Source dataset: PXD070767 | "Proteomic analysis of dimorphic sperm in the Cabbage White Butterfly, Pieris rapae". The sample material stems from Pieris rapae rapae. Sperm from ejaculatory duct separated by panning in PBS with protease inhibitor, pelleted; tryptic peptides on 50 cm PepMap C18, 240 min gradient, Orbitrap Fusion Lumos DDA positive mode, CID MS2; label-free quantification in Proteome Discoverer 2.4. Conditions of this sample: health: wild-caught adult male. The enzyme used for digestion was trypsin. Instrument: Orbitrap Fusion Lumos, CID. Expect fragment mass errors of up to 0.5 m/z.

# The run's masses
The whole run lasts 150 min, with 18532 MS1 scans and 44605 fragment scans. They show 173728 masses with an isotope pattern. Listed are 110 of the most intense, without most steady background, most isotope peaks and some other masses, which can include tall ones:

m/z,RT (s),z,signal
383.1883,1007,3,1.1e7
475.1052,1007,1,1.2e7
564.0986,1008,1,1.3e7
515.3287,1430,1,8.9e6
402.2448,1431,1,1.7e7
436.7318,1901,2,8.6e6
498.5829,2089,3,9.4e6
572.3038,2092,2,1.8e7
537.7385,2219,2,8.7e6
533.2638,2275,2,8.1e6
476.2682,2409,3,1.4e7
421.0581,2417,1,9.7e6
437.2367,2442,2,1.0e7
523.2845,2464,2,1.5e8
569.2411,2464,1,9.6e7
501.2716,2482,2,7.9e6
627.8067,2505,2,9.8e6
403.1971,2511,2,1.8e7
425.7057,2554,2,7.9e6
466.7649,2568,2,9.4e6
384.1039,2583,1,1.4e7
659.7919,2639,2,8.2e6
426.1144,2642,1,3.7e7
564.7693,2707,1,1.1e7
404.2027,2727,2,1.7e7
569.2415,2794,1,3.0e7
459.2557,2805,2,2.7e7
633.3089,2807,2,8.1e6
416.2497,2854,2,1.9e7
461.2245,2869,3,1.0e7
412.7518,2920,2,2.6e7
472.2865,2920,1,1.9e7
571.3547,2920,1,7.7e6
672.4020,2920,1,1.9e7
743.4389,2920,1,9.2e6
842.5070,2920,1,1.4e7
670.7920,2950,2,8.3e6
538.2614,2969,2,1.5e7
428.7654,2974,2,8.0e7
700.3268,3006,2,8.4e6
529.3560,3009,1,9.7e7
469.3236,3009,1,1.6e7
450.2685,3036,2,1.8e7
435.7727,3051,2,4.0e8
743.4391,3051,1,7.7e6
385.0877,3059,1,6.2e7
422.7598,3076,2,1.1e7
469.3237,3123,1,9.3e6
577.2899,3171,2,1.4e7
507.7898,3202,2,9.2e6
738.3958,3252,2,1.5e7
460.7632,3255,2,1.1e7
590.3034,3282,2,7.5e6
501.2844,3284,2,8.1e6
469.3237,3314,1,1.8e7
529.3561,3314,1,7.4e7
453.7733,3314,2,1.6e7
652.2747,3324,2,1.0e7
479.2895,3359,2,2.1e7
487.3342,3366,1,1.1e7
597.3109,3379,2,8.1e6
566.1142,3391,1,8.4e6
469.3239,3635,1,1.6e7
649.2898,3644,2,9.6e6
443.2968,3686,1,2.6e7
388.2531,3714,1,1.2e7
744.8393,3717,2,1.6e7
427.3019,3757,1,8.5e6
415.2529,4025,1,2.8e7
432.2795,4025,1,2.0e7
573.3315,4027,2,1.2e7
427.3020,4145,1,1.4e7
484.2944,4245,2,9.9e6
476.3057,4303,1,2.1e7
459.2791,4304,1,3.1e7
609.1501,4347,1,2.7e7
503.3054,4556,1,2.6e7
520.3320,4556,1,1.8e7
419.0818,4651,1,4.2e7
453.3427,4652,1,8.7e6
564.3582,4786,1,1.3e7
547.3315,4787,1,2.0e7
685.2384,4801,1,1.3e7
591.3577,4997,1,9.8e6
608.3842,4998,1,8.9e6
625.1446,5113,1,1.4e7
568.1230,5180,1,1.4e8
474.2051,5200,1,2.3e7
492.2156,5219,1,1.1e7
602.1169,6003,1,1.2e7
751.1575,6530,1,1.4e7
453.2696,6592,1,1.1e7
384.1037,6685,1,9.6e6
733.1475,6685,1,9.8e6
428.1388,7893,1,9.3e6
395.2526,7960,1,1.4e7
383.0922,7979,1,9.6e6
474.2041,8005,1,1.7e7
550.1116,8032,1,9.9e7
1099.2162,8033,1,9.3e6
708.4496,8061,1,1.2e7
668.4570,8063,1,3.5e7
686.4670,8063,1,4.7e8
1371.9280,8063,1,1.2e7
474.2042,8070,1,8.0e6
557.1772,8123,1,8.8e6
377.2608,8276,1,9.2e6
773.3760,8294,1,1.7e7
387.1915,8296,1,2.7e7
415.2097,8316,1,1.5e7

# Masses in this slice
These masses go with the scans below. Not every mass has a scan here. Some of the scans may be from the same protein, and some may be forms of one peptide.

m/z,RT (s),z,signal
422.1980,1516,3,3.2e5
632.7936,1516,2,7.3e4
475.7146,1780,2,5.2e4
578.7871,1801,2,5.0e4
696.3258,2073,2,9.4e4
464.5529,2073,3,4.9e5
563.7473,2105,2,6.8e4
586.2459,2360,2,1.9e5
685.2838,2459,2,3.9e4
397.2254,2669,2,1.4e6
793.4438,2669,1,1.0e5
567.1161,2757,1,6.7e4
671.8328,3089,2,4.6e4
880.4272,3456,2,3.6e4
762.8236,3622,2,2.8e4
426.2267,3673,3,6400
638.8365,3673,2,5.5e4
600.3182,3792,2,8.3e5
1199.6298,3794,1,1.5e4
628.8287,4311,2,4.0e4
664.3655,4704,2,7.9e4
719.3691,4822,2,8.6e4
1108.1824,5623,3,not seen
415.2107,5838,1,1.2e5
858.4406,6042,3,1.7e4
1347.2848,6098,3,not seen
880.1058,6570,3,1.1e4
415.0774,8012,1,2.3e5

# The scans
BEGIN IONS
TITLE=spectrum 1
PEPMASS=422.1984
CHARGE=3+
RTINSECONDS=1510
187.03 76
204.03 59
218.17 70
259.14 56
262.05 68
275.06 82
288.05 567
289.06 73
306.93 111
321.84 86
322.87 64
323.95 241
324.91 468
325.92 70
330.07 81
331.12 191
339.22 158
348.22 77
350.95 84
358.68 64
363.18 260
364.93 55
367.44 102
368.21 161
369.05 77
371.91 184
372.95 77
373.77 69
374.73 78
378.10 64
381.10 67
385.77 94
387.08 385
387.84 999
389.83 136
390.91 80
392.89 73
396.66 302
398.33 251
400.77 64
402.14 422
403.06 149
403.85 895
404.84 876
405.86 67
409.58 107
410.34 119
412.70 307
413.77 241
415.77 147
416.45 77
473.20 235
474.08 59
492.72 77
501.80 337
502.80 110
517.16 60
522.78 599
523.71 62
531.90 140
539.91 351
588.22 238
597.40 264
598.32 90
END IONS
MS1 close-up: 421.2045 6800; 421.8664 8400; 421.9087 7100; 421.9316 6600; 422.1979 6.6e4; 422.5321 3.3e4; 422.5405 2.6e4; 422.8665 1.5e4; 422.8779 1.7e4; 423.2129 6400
Ion assignments: {"218.17": "y2", "331.12": "y3", "473.20": "y5", "588.22": "y6", "374.73": "y7^2", "539.91": "y10^2", "597.40": "y11^2", "187.03": "b2", "517.16": "b5", "339.22": "b6^2", "396.66": "b7^2", "330.07": "b6-H2O^2", "402.14": "y4 or b4", "474.08": "y5 iso1"}
Proposed peptide: ADKSDC[+57.0215]DAALAK
Certainty: 99%
Alternative assignments: none in contention

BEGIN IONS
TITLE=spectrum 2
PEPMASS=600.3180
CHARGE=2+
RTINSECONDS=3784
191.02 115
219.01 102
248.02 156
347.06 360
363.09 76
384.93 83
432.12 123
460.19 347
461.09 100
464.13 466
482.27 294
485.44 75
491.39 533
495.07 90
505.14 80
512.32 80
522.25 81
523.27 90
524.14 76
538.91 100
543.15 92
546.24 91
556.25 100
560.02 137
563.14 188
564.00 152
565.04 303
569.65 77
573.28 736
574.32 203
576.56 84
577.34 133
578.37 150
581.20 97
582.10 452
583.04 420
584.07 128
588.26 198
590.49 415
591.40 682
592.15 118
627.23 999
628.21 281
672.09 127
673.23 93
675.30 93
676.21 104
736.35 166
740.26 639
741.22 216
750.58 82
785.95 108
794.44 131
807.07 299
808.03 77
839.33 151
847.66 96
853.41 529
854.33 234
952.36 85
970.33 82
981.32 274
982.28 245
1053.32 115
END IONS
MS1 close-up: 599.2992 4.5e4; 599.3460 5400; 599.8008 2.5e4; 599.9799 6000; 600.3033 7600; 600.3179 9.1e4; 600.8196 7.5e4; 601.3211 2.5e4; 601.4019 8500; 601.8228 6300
Ion assignments: {"248.02": "y2", "363.09": "y3", "464.13": "y4", "627.23": "y5", "740.26": "y6", "853.41": "y7", "981.32": "y8", "491.39": "y8^2", "219.01": "b2", "347.06": "b3", "460.19": "b4", "573.28": "b5", "736.35": "b6", "952.36": "b8", "1053.32": "b9", "556.25": "b5-NH3", "191.02": "a2", "432.12": "a4", "591.40": "precursor-H2O^2", "461.09": "b4 iso1", "574.32": "b5 iso1", "628.21": "y5 iso1", "741.22": "y6 iso1", "854.33": "y7 iso1"}
Proposed peptide: FAQLLYTDTK
Certainty: 99%
Alternative assignments: none in contention

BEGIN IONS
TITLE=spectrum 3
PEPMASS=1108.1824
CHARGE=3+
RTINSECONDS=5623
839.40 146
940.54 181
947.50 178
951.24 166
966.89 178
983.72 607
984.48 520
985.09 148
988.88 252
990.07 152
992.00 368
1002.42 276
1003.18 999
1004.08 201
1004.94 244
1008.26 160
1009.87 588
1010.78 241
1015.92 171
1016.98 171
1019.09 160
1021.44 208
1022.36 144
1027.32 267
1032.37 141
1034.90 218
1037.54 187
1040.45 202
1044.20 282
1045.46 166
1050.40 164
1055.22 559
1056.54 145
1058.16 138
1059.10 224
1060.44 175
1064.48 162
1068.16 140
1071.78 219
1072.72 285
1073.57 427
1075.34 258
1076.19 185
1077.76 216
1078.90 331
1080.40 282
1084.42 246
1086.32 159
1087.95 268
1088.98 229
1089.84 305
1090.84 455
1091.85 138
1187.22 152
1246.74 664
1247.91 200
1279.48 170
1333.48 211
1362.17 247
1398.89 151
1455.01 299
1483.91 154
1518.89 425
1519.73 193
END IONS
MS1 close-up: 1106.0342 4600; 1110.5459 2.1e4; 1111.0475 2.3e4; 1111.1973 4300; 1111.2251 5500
Ion assignments: -
Proposed peptide: no peptide assigned

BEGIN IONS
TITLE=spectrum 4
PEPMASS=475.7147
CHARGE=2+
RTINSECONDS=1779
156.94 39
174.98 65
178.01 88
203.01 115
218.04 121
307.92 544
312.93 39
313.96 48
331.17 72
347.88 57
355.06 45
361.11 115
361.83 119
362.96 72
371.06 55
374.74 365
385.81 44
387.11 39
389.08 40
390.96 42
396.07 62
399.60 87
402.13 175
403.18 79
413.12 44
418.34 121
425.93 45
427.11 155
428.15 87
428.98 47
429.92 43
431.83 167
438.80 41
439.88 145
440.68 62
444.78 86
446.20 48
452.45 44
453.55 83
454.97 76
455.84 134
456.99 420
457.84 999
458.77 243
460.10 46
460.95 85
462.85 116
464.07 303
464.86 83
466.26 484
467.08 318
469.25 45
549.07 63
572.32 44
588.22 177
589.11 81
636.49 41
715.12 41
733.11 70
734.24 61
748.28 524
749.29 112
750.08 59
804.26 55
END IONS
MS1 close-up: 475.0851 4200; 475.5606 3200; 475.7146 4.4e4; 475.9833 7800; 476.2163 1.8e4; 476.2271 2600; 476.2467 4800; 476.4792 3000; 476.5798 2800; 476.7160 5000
Against scan 1, this peptide measures about 314.16 Da lighter. Recurring here: scan 1's y2, y3, y6 and y7^2. Shifted by that mass: that scan's b5 to 203.01 (b2 here).
Ion assignments: {"218.04": "y2", "331.17": "y3", "402.13": "y4", "588.22": "y6", "748.28": "y7", "374.74": "y7^2", "203.01": "b2", "362.96": "b3", "549.07": "b5", "733.11": "b7", "804.26": "b8", "460.10": "b4-H2O", "715.12": "b7-H2O", "174.98": "a2", "466.26": "precursor-H2O^2", "589.11": "y6 iso1", "749.29": "y7 iso1"}
Proposed peptide: SDC[+57.0215]DAALAK
Certainty: 99%
Alternative assignments: none in contention

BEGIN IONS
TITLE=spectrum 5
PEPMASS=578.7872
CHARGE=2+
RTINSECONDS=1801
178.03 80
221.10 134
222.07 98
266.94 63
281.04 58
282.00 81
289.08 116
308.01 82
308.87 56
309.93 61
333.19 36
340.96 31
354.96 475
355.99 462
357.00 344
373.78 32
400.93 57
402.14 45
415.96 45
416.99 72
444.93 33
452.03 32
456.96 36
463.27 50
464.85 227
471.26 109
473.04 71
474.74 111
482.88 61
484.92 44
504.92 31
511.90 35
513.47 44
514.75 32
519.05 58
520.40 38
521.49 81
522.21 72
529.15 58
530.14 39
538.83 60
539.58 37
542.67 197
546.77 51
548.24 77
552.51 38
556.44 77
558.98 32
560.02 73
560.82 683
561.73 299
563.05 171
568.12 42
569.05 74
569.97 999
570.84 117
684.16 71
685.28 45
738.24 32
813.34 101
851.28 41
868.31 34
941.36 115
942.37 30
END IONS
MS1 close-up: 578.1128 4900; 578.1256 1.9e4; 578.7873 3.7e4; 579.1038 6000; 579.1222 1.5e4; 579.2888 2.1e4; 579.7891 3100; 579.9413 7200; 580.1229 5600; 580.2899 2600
Ion assignments: {"289.08": "y2", "813.34": "y7", "941.36": "y8", "471.26": "y8^2", "868.31": "b8", "738.24": "b7-NH3", "851.28": "b8-NH3", "569.97": "precursor-H2O^2", "942.37": "y8 iso1"}
Proposed peptide: NTQENPAINR
Certainty: 99%
Alternative assignments: none in contention

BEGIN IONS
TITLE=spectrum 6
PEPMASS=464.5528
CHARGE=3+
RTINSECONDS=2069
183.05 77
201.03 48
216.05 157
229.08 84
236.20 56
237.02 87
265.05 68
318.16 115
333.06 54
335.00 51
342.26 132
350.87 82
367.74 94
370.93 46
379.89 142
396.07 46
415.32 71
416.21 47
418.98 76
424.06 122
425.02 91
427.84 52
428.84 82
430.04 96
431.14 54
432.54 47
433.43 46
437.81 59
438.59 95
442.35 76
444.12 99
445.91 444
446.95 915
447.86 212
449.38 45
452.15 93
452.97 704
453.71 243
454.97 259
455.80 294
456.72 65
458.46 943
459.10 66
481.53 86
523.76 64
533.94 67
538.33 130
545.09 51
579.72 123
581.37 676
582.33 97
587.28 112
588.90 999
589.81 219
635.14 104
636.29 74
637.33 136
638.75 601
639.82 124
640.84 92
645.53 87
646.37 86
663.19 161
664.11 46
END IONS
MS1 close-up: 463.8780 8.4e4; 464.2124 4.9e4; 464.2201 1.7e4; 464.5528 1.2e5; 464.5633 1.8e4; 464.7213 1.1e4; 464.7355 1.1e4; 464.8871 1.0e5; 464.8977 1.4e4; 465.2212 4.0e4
Ion assignments: {"335.00": "y2", "635.14": "y4", "367.74": "y5^2", "481.53": "y7^2", "538.33": "y8^2", "588.90": "y9^2", "216.05": "b2", "545.09": "b5", "318.16": "y2-NH3 or y4^2", "458.46": "precursor-H2O^3"}
Proposed peptide: TNTNNLVYHC[+57.0215]R
Certainty: 99%
Alternative assignments: none in contention

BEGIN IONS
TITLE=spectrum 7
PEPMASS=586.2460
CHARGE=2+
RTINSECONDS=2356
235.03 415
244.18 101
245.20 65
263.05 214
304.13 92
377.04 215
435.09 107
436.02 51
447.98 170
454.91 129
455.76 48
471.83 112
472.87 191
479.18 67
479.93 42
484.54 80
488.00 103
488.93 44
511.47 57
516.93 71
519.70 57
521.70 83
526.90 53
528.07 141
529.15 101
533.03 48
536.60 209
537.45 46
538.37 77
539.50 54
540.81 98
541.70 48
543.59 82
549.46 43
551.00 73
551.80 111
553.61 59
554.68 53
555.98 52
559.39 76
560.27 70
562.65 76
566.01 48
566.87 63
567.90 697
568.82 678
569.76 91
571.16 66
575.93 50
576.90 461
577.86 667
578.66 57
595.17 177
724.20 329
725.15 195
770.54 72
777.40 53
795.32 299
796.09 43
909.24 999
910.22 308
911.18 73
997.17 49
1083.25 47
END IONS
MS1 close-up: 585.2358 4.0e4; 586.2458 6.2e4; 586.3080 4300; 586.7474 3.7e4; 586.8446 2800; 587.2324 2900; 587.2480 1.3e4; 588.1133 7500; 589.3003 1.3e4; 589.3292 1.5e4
Ion assignments: {"304.13": "y2", "435.09": "y3", "595.17": "y4", "724.20": "y5", "795.32": "y6", "909.24": "y7", "536.60": "y8^2", "263.05": "b2", "377.04": "b3", "447.98": "b4", "997.17": "b8", "235.03": "a2", "576.90": "precursor-H2O^2", "725.15": "y5 iso1", "910.22": "y7 iso1"}
Proposed peptide: VYNAEC[+57.0215]MER
Certainty: 99%
Alternative assignments: none in contention

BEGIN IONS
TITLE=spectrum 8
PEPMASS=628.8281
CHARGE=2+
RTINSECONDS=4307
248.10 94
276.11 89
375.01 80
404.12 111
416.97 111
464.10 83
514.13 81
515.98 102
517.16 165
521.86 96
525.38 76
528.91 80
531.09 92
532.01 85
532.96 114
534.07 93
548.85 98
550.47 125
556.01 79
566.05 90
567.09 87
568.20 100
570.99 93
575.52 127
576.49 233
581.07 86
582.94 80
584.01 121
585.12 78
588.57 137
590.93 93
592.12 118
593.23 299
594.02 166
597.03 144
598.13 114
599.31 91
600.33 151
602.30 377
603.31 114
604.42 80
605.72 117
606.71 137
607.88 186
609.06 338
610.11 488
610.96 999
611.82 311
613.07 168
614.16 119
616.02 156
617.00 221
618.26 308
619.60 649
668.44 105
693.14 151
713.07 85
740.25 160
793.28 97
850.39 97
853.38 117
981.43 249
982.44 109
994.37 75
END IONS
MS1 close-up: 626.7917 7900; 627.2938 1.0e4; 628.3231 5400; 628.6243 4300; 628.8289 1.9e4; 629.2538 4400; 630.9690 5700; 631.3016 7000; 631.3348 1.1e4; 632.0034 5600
Ion assignments: {"464.10": "y4", "740.25": "y6", "853.38": "y7", "981.43": "y8", "276.11": "b2", "404.12": "b3", "517.16": "b4", "793.28": "b6", "248.10": "y2 or a2", "619.60": "precursor-H2O^2", "982.44": "y8 iso1"}
Proposed peptide: [+57.0215]-FAQLLYTDTK
Certainty: 45%
Alternative assignments: none in contention

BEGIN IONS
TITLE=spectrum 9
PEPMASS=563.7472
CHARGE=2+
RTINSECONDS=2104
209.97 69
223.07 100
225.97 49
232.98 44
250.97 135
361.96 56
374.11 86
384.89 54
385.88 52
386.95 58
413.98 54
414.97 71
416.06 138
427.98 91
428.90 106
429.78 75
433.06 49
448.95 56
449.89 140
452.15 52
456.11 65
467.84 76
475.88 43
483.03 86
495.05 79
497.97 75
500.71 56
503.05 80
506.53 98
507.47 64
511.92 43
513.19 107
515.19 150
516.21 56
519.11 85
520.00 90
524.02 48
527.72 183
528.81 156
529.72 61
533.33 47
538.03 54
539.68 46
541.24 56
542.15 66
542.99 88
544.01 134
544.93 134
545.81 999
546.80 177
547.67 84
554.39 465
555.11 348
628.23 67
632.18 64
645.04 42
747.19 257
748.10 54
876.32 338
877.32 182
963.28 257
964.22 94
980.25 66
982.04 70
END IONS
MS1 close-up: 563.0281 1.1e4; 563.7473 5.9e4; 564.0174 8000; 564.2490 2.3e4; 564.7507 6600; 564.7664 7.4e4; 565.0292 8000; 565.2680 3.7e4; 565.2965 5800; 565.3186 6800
Ion assignments: {"374.11": "y3", "632.18": "y5", "747.19": "y6", "876.32": "y7", "963.28": "y8", "250.97": "b2", "495.05": "b4", "980.25": "b8", "232.98": "b2-H2O", "361.96": "b3-H2O", "223.07": "a2", "554.39": "precursor-H2O^2", "748.10": "y6 iso1", "877.32": "y7 iso1", "964.22": "y8 iso1"}
Proposed peptide: YSEDEELNK
Certainty: 99%
Alternative assignments: none in contention

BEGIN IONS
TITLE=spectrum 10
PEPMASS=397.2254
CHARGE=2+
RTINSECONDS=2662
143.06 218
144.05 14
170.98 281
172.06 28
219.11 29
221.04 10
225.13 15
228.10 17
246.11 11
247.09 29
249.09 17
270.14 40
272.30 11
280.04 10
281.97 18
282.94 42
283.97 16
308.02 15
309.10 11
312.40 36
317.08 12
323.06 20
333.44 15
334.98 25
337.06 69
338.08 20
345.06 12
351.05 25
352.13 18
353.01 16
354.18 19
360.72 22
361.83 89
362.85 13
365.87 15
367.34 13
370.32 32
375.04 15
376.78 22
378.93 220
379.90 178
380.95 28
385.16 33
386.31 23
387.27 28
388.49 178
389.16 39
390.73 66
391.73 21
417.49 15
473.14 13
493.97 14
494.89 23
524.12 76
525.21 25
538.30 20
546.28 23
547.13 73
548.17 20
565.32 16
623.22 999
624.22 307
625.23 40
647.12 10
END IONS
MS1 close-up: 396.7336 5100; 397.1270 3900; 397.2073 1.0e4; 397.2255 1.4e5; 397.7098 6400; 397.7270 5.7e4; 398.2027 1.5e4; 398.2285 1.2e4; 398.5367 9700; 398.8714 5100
Ion assignments: {"524.12": "y4", "623.22": "y5", "361.83": "y6^2", "170.98": "b2", "270.14": "b3", "385.16": "b4", "143.06": "a2", "525.21": "y4 iso1", "624.22": "y5 iso1"}
Proposed peptide: AVVDYVK
Certainty: 85%
Alternative assignments: none in contention

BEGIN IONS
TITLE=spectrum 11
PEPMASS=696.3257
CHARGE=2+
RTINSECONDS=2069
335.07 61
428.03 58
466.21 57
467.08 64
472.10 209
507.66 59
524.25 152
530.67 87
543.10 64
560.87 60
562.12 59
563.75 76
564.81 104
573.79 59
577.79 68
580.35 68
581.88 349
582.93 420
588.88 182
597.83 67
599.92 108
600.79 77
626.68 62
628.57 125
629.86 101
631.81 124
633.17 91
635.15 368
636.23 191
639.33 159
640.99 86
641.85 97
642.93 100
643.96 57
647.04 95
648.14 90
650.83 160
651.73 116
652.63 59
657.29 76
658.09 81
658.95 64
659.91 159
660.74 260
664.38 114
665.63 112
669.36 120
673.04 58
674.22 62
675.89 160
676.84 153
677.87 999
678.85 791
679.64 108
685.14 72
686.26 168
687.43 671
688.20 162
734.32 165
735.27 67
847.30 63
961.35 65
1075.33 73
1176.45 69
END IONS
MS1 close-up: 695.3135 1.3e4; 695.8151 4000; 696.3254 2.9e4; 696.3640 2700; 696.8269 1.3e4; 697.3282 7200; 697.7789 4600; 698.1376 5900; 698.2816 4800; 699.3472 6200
Same neutral mass as scan 6, at another charge and at about the same time. Recurring here: that scan's y2, y4 and y9^2.
Ion assignments: {"335.07": "y2", "472.10": "y3", "635.15": "y4", "734.32": "y5", "847.30": "y6", "961.35": "y7", "1075.33": "y8", "1176.45": "y9", "588.88": "y9^2", "658.09": "b6", "687.43": "precursor-H2O^2", "636.23": "y4 iso1", "735.27": "y5 iso1"}
Proposed peptide: TNTNNLVYHC[+57.0215]R
Certainty: 99%
Alternative assignments: none in contention

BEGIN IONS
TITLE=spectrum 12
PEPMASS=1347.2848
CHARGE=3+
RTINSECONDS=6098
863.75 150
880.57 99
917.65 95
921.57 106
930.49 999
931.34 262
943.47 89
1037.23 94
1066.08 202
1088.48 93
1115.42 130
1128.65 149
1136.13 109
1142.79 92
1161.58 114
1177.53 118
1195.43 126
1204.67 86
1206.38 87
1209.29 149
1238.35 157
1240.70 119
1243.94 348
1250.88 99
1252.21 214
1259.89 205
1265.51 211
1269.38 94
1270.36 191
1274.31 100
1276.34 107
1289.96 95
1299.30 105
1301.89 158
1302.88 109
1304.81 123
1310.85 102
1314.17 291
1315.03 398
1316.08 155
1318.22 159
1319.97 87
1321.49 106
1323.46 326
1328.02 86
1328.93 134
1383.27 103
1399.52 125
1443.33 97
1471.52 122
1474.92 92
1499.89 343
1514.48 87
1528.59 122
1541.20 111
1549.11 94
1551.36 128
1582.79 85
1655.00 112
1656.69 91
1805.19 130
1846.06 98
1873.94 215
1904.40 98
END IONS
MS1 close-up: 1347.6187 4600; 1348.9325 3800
Ion assignments: {"930.49": "y17^2", "1066.08": "y20^2", "1115.42": "y21^2", "1323.46": "y25^2", "1549.11": "y29^2", "1243.94": "b24^2", "1315.03": "y25-H2O^2 or y25-NH3^2"}
Proposed peptide: LGLGIDEDEPIQIEEASVGDVPPLEGEADDASRMEEVD with an M+1 precursor
Certainty: 60%
Alternative assignments: none in contention

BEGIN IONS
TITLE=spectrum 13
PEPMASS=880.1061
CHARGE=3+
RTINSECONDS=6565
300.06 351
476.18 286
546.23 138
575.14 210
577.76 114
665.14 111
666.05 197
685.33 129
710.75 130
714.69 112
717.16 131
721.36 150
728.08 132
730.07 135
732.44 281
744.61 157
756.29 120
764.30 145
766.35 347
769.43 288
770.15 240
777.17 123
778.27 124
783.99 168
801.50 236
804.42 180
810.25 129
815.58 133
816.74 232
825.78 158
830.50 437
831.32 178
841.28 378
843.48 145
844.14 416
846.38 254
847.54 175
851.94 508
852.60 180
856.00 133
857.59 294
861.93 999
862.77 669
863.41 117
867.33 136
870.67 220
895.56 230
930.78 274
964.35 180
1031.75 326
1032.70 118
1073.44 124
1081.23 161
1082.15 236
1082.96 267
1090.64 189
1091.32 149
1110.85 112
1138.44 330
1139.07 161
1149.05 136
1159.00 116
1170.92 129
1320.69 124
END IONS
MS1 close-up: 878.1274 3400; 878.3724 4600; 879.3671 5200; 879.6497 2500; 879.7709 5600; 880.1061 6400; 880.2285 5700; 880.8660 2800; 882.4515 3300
Ion assignments: {"476.18": "y4", "710.75": "y13^2", "1090.64": "b10", "895.56": "b17^2", "1031.75": "b20^2", "1138.44": "b22^2"}
Proposed peptide: IPAC[+57.0215]MALGYIAGQSDQLAMAVIESK with an M+1 precursor
Certainty: 65%
Alternative assignments: none in contention

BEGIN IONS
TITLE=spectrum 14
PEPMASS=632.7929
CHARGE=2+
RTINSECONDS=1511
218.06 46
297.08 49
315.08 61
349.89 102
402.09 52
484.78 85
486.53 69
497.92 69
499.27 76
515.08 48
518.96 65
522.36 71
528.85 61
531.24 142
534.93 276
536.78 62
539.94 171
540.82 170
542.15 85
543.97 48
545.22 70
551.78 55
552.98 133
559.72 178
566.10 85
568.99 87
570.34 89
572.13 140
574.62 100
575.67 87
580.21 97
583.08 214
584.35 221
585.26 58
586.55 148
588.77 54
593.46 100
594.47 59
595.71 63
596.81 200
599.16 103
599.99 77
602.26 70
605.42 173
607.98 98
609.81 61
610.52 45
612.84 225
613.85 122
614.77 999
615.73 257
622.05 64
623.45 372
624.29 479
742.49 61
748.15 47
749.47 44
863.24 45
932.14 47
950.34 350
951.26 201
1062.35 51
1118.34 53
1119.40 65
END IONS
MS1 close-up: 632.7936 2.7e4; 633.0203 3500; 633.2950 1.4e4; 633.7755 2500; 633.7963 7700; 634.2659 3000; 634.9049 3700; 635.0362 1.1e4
Ion assignments: {"218.06": "y2", "950.34": "y9", "539.94": "y10^2", "315.08": "b3", "1118.34": "b11", "559.72": "b11^2", "570.34": "y6-H2O", "297.08": "b3-H2O", "499.27": "b5-H2O", "623.45": "precursor-H2O^2", "951.26": "y9 iso1"}
Proposed peptide: ADKSDC[+57.0215]DAALAK
Certainty: 99%
Alternative assignments: none in contention

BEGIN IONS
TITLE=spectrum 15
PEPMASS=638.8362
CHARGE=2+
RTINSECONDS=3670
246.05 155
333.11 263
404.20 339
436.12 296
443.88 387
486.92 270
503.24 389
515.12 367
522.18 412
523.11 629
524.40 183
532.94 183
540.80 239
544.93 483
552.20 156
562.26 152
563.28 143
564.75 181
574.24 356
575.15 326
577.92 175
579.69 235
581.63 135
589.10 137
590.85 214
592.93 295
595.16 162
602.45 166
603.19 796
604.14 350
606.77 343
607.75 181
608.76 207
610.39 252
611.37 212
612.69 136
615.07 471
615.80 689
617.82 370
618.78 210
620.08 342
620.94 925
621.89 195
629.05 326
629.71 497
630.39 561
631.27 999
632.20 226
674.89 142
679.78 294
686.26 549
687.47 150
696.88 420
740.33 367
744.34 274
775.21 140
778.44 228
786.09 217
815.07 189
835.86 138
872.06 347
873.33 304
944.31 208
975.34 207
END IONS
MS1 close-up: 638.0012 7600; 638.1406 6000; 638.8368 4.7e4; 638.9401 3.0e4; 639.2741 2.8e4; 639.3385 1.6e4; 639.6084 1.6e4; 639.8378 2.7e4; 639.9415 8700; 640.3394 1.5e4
Ion assignments: {"246.05": "y2", "333.11": "y3", "404.20": "y4", "503.24": "y5", "574.24": "y6", "631.27": "y7", "744.34": "y8", "975.34": "y10", "544.93": "y11^2", "873.33": "b9", "944.31": "b10", "515.12": "b5-H2O", "629.71": "precursor-H2O^2", "632.20": "y7 iso1"}
Proposed peptide: STLC[+57.0215]ALGAVASAR
Certainty: 99%
Alternative assignments: none in contention

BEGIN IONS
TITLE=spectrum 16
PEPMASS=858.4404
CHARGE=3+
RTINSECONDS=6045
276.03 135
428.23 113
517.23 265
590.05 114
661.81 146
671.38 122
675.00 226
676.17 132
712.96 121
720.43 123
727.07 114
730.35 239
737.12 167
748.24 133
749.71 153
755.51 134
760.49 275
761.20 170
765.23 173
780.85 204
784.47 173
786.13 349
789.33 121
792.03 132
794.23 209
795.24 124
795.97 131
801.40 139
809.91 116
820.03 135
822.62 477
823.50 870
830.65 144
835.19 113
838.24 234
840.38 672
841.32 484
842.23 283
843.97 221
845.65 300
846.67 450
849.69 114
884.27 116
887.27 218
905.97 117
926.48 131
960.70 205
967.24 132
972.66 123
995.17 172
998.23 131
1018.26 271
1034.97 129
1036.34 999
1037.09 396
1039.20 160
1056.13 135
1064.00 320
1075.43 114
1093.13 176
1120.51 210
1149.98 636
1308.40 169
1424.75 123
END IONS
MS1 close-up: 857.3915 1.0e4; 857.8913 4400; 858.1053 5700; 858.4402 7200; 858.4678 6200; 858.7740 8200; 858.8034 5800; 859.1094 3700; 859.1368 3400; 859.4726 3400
Ion assignments: {"276.03": "y2", "517.23": "y5", "843.97": "y17^2", "1064.00": "b22^2", "1120.51": "b23^2", "428.23": "y4-H2O"}
Proposed peptide: GDVLEADSVTNAIEGTDGVVIALGTR with an M+1 precursor
Certainty: 25%
Alternative assignments: none in contention

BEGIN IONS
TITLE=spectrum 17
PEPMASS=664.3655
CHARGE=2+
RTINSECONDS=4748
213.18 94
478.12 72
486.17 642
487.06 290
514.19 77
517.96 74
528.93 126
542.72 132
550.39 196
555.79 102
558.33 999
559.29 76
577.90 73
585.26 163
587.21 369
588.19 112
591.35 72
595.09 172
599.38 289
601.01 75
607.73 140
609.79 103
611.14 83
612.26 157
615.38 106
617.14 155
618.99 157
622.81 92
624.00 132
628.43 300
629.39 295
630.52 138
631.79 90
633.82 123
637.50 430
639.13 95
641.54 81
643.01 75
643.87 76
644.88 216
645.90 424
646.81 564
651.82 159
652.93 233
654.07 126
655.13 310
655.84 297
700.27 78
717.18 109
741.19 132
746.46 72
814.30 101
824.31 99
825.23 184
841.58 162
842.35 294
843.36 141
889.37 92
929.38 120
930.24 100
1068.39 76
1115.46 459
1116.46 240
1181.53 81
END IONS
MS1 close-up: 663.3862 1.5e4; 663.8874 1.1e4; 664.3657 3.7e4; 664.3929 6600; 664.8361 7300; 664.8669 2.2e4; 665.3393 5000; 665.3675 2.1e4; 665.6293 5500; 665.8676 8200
Ion assignments: {"486.17": "y4", "587.21": "y5", "700.27": "y6", "814.30": "y7", "929.38": "y8", "1115.46": "y9", "558.33": "y9^2", "607.73": "y10^2", "213.18": "b2", "514.19": "b4", "741.19": "b6", "842.35": "b7", "1068.39": "b9", "1181.53": "b10", "611.14": "b5-NH3", "824.31": "b7-H2O", "825.23": "b7-NH3", "655.13": "precursor-H2O^2", "588.19": "y5 iso1", "843.36": "b7 iso1", "1116.46": "y9 iso1"}
Proposed peptide: IVWDNLTPEIK
Certainty: 99%
Alternative assignments: none in contention

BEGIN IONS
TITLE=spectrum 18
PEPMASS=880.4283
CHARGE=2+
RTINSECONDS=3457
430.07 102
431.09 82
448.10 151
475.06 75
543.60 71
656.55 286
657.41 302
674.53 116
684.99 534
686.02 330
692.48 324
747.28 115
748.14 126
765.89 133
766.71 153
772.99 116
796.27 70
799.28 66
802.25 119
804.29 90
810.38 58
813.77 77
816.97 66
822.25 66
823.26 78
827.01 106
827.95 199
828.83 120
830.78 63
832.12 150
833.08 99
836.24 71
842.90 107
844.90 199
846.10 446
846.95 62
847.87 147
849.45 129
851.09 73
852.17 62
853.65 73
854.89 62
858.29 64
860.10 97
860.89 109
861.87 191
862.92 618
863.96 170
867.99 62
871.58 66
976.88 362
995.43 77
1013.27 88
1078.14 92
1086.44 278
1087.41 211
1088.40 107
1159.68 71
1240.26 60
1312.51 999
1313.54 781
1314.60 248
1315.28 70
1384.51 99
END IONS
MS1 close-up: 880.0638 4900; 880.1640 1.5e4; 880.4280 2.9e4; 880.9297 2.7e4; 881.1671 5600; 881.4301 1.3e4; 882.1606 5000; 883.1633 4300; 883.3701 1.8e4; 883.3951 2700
Ion assignments: {"475.06": "y4", "747.28": "y8", "1086.44": "y11", "543.60": "y11^2", "1312.51": "y13", "692.48": "y14^2", "765.89": "y15^2", "448.10": "b5", "1013.27": "b10", "858.29": "y9-H2O", "430.07": "b5-H2O", "995.43": "b10-H2O", "1087.41": "y11 iso1", "1313.54": "y13 iso1"}
Proposed peptide: GTAFAPEPLEGGSAAQEK
Certainty: 90%
Alternative assignments: none in contention

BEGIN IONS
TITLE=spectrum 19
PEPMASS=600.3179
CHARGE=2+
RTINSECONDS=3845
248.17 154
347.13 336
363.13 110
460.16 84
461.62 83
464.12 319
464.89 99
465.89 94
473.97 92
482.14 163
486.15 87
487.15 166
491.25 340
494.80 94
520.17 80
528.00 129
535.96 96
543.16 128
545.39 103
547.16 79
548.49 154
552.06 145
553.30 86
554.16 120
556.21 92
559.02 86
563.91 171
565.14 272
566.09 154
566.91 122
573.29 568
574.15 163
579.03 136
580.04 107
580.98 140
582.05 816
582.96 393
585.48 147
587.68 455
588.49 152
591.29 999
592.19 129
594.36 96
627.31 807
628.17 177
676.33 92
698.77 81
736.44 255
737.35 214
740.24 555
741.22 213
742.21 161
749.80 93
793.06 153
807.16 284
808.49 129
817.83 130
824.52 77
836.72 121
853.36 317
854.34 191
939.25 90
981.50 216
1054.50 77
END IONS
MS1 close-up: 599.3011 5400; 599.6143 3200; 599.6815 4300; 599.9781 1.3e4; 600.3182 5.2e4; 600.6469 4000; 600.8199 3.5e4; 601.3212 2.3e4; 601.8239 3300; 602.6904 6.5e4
The same precursor as scan 2. Shared peaks include scan 2's y2, y3, y4, y5, y6, y7, y8 and y8^2.
Ion assignments: {"248.17": "y2", "363.13": "y3", "464.12": "y4", "627.31": "y5", "740.24": "y6", "853.36": "y7", "981.50": "y8", "491.25": "y8^2", "347.13": "b3", "460.16": "b4", "573.29": "b5", "736.44": "b6", "556.21": "b5-NH3", "591.29": "precursor-H2O^2", "574.15": "b5 iso1", "628.17": "y5 iso1", "741.22": "y6 iso1", "854.34": "y7 iso1"}
Proposed peptide: FAQLLYTDTK
Certainty: 99%
Alternative assignments: none in contention

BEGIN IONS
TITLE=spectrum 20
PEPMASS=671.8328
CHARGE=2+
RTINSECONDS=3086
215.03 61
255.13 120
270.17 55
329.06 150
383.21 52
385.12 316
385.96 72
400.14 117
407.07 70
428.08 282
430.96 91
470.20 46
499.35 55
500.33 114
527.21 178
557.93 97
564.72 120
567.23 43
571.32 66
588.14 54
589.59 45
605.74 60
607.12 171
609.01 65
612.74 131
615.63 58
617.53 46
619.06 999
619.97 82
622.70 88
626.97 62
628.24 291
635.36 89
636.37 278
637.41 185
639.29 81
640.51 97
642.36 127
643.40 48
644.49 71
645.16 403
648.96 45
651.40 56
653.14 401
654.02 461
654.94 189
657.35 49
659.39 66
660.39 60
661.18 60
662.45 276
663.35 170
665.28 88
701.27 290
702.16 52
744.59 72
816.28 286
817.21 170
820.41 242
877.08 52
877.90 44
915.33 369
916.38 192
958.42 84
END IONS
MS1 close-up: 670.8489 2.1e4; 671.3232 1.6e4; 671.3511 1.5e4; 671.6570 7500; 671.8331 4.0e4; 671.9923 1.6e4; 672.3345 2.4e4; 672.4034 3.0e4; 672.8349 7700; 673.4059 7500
Ion assignments: {"701.27": "y6", "816.28": "y7", "915.33": "y8", "564.72": "y10^2", "215.03": "b2", "329.06": "b3", "428.08": "b4", "527.21": "b5", "642.36": "b6", "400.14": "a4", "643.40": "b6 iso1", "702.16": "y6 iso1", "817.21": "y7 iso1", "916.38": "y8 iso1"}
Proposed peptide: DVNVVDPEATQR
Certainty: 70%
Alternative assignments: none in contention

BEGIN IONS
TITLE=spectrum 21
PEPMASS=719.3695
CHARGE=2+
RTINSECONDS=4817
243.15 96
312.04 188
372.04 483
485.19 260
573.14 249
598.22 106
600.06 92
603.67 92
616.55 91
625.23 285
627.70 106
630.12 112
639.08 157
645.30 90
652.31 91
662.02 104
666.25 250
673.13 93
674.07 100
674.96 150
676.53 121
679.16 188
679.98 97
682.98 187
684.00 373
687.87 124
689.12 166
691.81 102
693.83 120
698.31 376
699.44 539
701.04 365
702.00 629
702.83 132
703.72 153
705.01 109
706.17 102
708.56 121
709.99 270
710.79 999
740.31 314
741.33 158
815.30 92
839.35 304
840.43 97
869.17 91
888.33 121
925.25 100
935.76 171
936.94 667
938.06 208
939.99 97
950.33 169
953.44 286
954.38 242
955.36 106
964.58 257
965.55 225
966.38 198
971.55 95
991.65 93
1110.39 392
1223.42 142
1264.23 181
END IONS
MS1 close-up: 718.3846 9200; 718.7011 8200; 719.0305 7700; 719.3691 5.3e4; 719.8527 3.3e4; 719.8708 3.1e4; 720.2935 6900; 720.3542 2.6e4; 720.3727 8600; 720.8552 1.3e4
Ion assignments: {"312.04": "y2", "625.23": "y5", "740.31": "y6", "839.35": "y7", "953.44": "y8", "598.22": "y10^2", "243.15": "b2", "372.04": "b3", "485.19": "b4", "698.31": "b6", "741.33": "y6 iso1", "840.43": "y7 iso1"}
Proposed peptide: [+42.0106]-AEELNVDSLIHR
Certainty: 99%
Alternative assignments: none in contention

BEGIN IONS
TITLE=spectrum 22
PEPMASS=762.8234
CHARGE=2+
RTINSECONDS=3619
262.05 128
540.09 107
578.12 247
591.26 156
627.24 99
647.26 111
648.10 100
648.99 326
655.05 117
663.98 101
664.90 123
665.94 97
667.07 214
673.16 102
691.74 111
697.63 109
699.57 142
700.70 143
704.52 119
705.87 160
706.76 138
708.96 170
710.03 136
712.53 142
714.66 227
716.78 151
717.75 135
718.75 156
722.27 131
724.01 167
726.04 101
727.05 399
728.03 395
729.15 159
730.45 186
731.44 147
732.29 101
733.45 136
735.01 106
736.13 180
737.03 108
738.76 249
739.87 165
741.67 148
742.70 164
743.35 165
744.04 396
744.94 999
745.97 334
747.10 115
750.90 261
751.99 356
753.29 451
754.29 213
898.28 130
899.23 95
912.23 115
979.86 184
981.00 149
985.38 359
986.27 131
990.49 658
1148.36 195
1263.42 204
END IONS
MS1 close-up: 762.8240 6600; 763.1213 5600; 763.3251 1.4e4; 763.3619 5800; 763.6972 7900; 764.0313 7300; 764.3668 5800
Ion assignments: {"591.26": "y6", "898.28": "y8", "985.38": "y9", "1148.36": "y10", "1263.42": "y11", "705.87": "y12^2", "262.05": "b2", "540.09": "b4", "627.24": "b5", "899.23": "y8 iso1", "986.27": "y9 iso1"}
Proposed peptide: NFDYSFC[+57.0215]TQGASK
Certainty: 90%
Alternative assignments: none in contention

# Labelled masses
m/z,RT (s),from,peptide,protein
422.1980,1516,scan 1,ADKSDC[+57.0215]DAALAK,Uncharacterized protein (A0A821Y7D6)
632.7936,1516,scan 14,ADKSDC[+57.0215]DAALAK,Uncharacterized protein (A0A821Y7D6)
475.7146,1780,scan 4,SDC[+57.0215]DAALAK,Uncharacterized protein (A0A821Y7D6)
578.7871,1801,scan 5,NTQENPAINR,a variant or close relative of Metalloendopeptidase (A0A821P9W8)
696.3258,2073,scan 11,TNTNNLVYHC[+57.0215]R,Uncharacterized protein (A0A821Y7D6)
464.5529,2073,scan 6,TNTNNLVYHC[+57.0215]R,Uncharacterized protein (A0A821Y7D6)
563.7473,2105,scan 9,YSEDEELNK,Hsp90
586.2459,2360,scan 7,VYNAEC[+57.0215]MER,Metalloendopeptidase (A0A821P9W8)
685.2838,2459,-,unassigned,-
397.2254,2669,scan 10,AVVDYVK,Uncharacterized protein (A0A821Y7D6)
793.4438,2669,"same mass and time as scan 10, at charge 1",AVVDYVK,Uncharacterized protein (A0A821Y7D6)
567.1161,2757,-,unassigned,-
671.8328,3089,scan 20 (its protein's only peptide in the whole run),DVNVVDPEATQR (uncertain),"Dynein intermediate chain 3, ciliary (A0A9P0SLC4), if the peptide is right (rests on one peptide)"
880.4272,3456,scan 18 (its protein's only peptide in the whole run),GTAFAPEPLEGGSAAQEK,Electron transfer flavoprotein subunit alpha (A0A9P0TMJ9) (rests on one peptide)
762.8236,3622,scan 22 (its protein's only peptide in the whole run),NFDYSFC[+57.0215]TQGASK,a variant or close relative of Peptidase M14 domain-containing protein (A0A9P0TUL2) (rests on one peptide)
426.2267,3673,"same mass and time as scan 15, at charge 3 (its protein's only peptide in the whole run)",STLC[+57.0215]ALGAVASAR,Sperm-associated antigen 6 (A0A821VHZ9) (rests on one peptide)
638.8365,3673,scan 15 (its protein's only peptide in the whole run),STLC[+57.0215]ALGAVASAR,Sperm-associated antigen 6 (A0A821VHZ9) (rests on one peptide)
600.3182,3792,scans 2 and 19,FAQLLYTDTK,Uncharacterized protein (A0A821Y7D6)
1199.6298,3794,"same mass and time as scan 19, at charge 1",FAQLLYTDTK,Uncharacterized protein (A0A821Y7D6)
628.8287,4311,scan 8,[+57.0215]-FAQLLYTDTK (only a guess),"Uncharacterized protein (A0A821Y7D6), if the peptide is right"
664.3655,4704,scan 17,IVWDNLTPEIK,Metalloendopeptidase (A0A821P9W8)
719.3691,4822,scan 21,[+42.0106]-AEELNVDSLIHR,Serine/threonine-protein phosphatase (A0A9P0TLW4)
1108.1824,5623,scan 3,unassigned,-
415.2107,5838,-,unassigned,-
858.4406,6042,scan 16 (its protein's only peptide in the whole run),GDVLEADSVTNAIEGTDGVVIALGTR with an M+1 precursor (only a guess),"NAD(P)-binding domain-containing protein (A0A9P0TTJ3), if the peptide is right (rests on one peptide)"
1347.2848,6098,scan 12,LGLGIDEDEPIQIEEASVGDVPPLEGEADDASRMEEVD with an M+1 precursor (uncertain),"Hsp90, if the peptide is right"
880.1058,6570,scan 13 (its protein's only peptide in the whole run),IPAC[+57.0215]MALGYIAGQSDQLAMAVIESK with an M+1 precursor (uncertain),"Sperm-associated antigen 6 (A0A821VHZ9), if the peptide is right (rests on one peptide)"
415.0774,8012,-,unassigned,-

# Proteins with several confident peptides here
- Scans 1, 2, 4, 6, 10, 11, 14 and 19: 5 peptides of Uncharacterized protein (PMACD_LOCUS16041, A0A821Y7D6, Pieris macdunnoughi). These scans cover residues 33-42, 53-75 and 90-96 of its 158 residues. Scan 8 may belong here too.
- Scans 5, 7 and 17: 3 peptides of Metalloendopeptidase (PMACD_LOCUS3424, A0A821P9W8, Pieris macdunnoughi) or of its close relatives.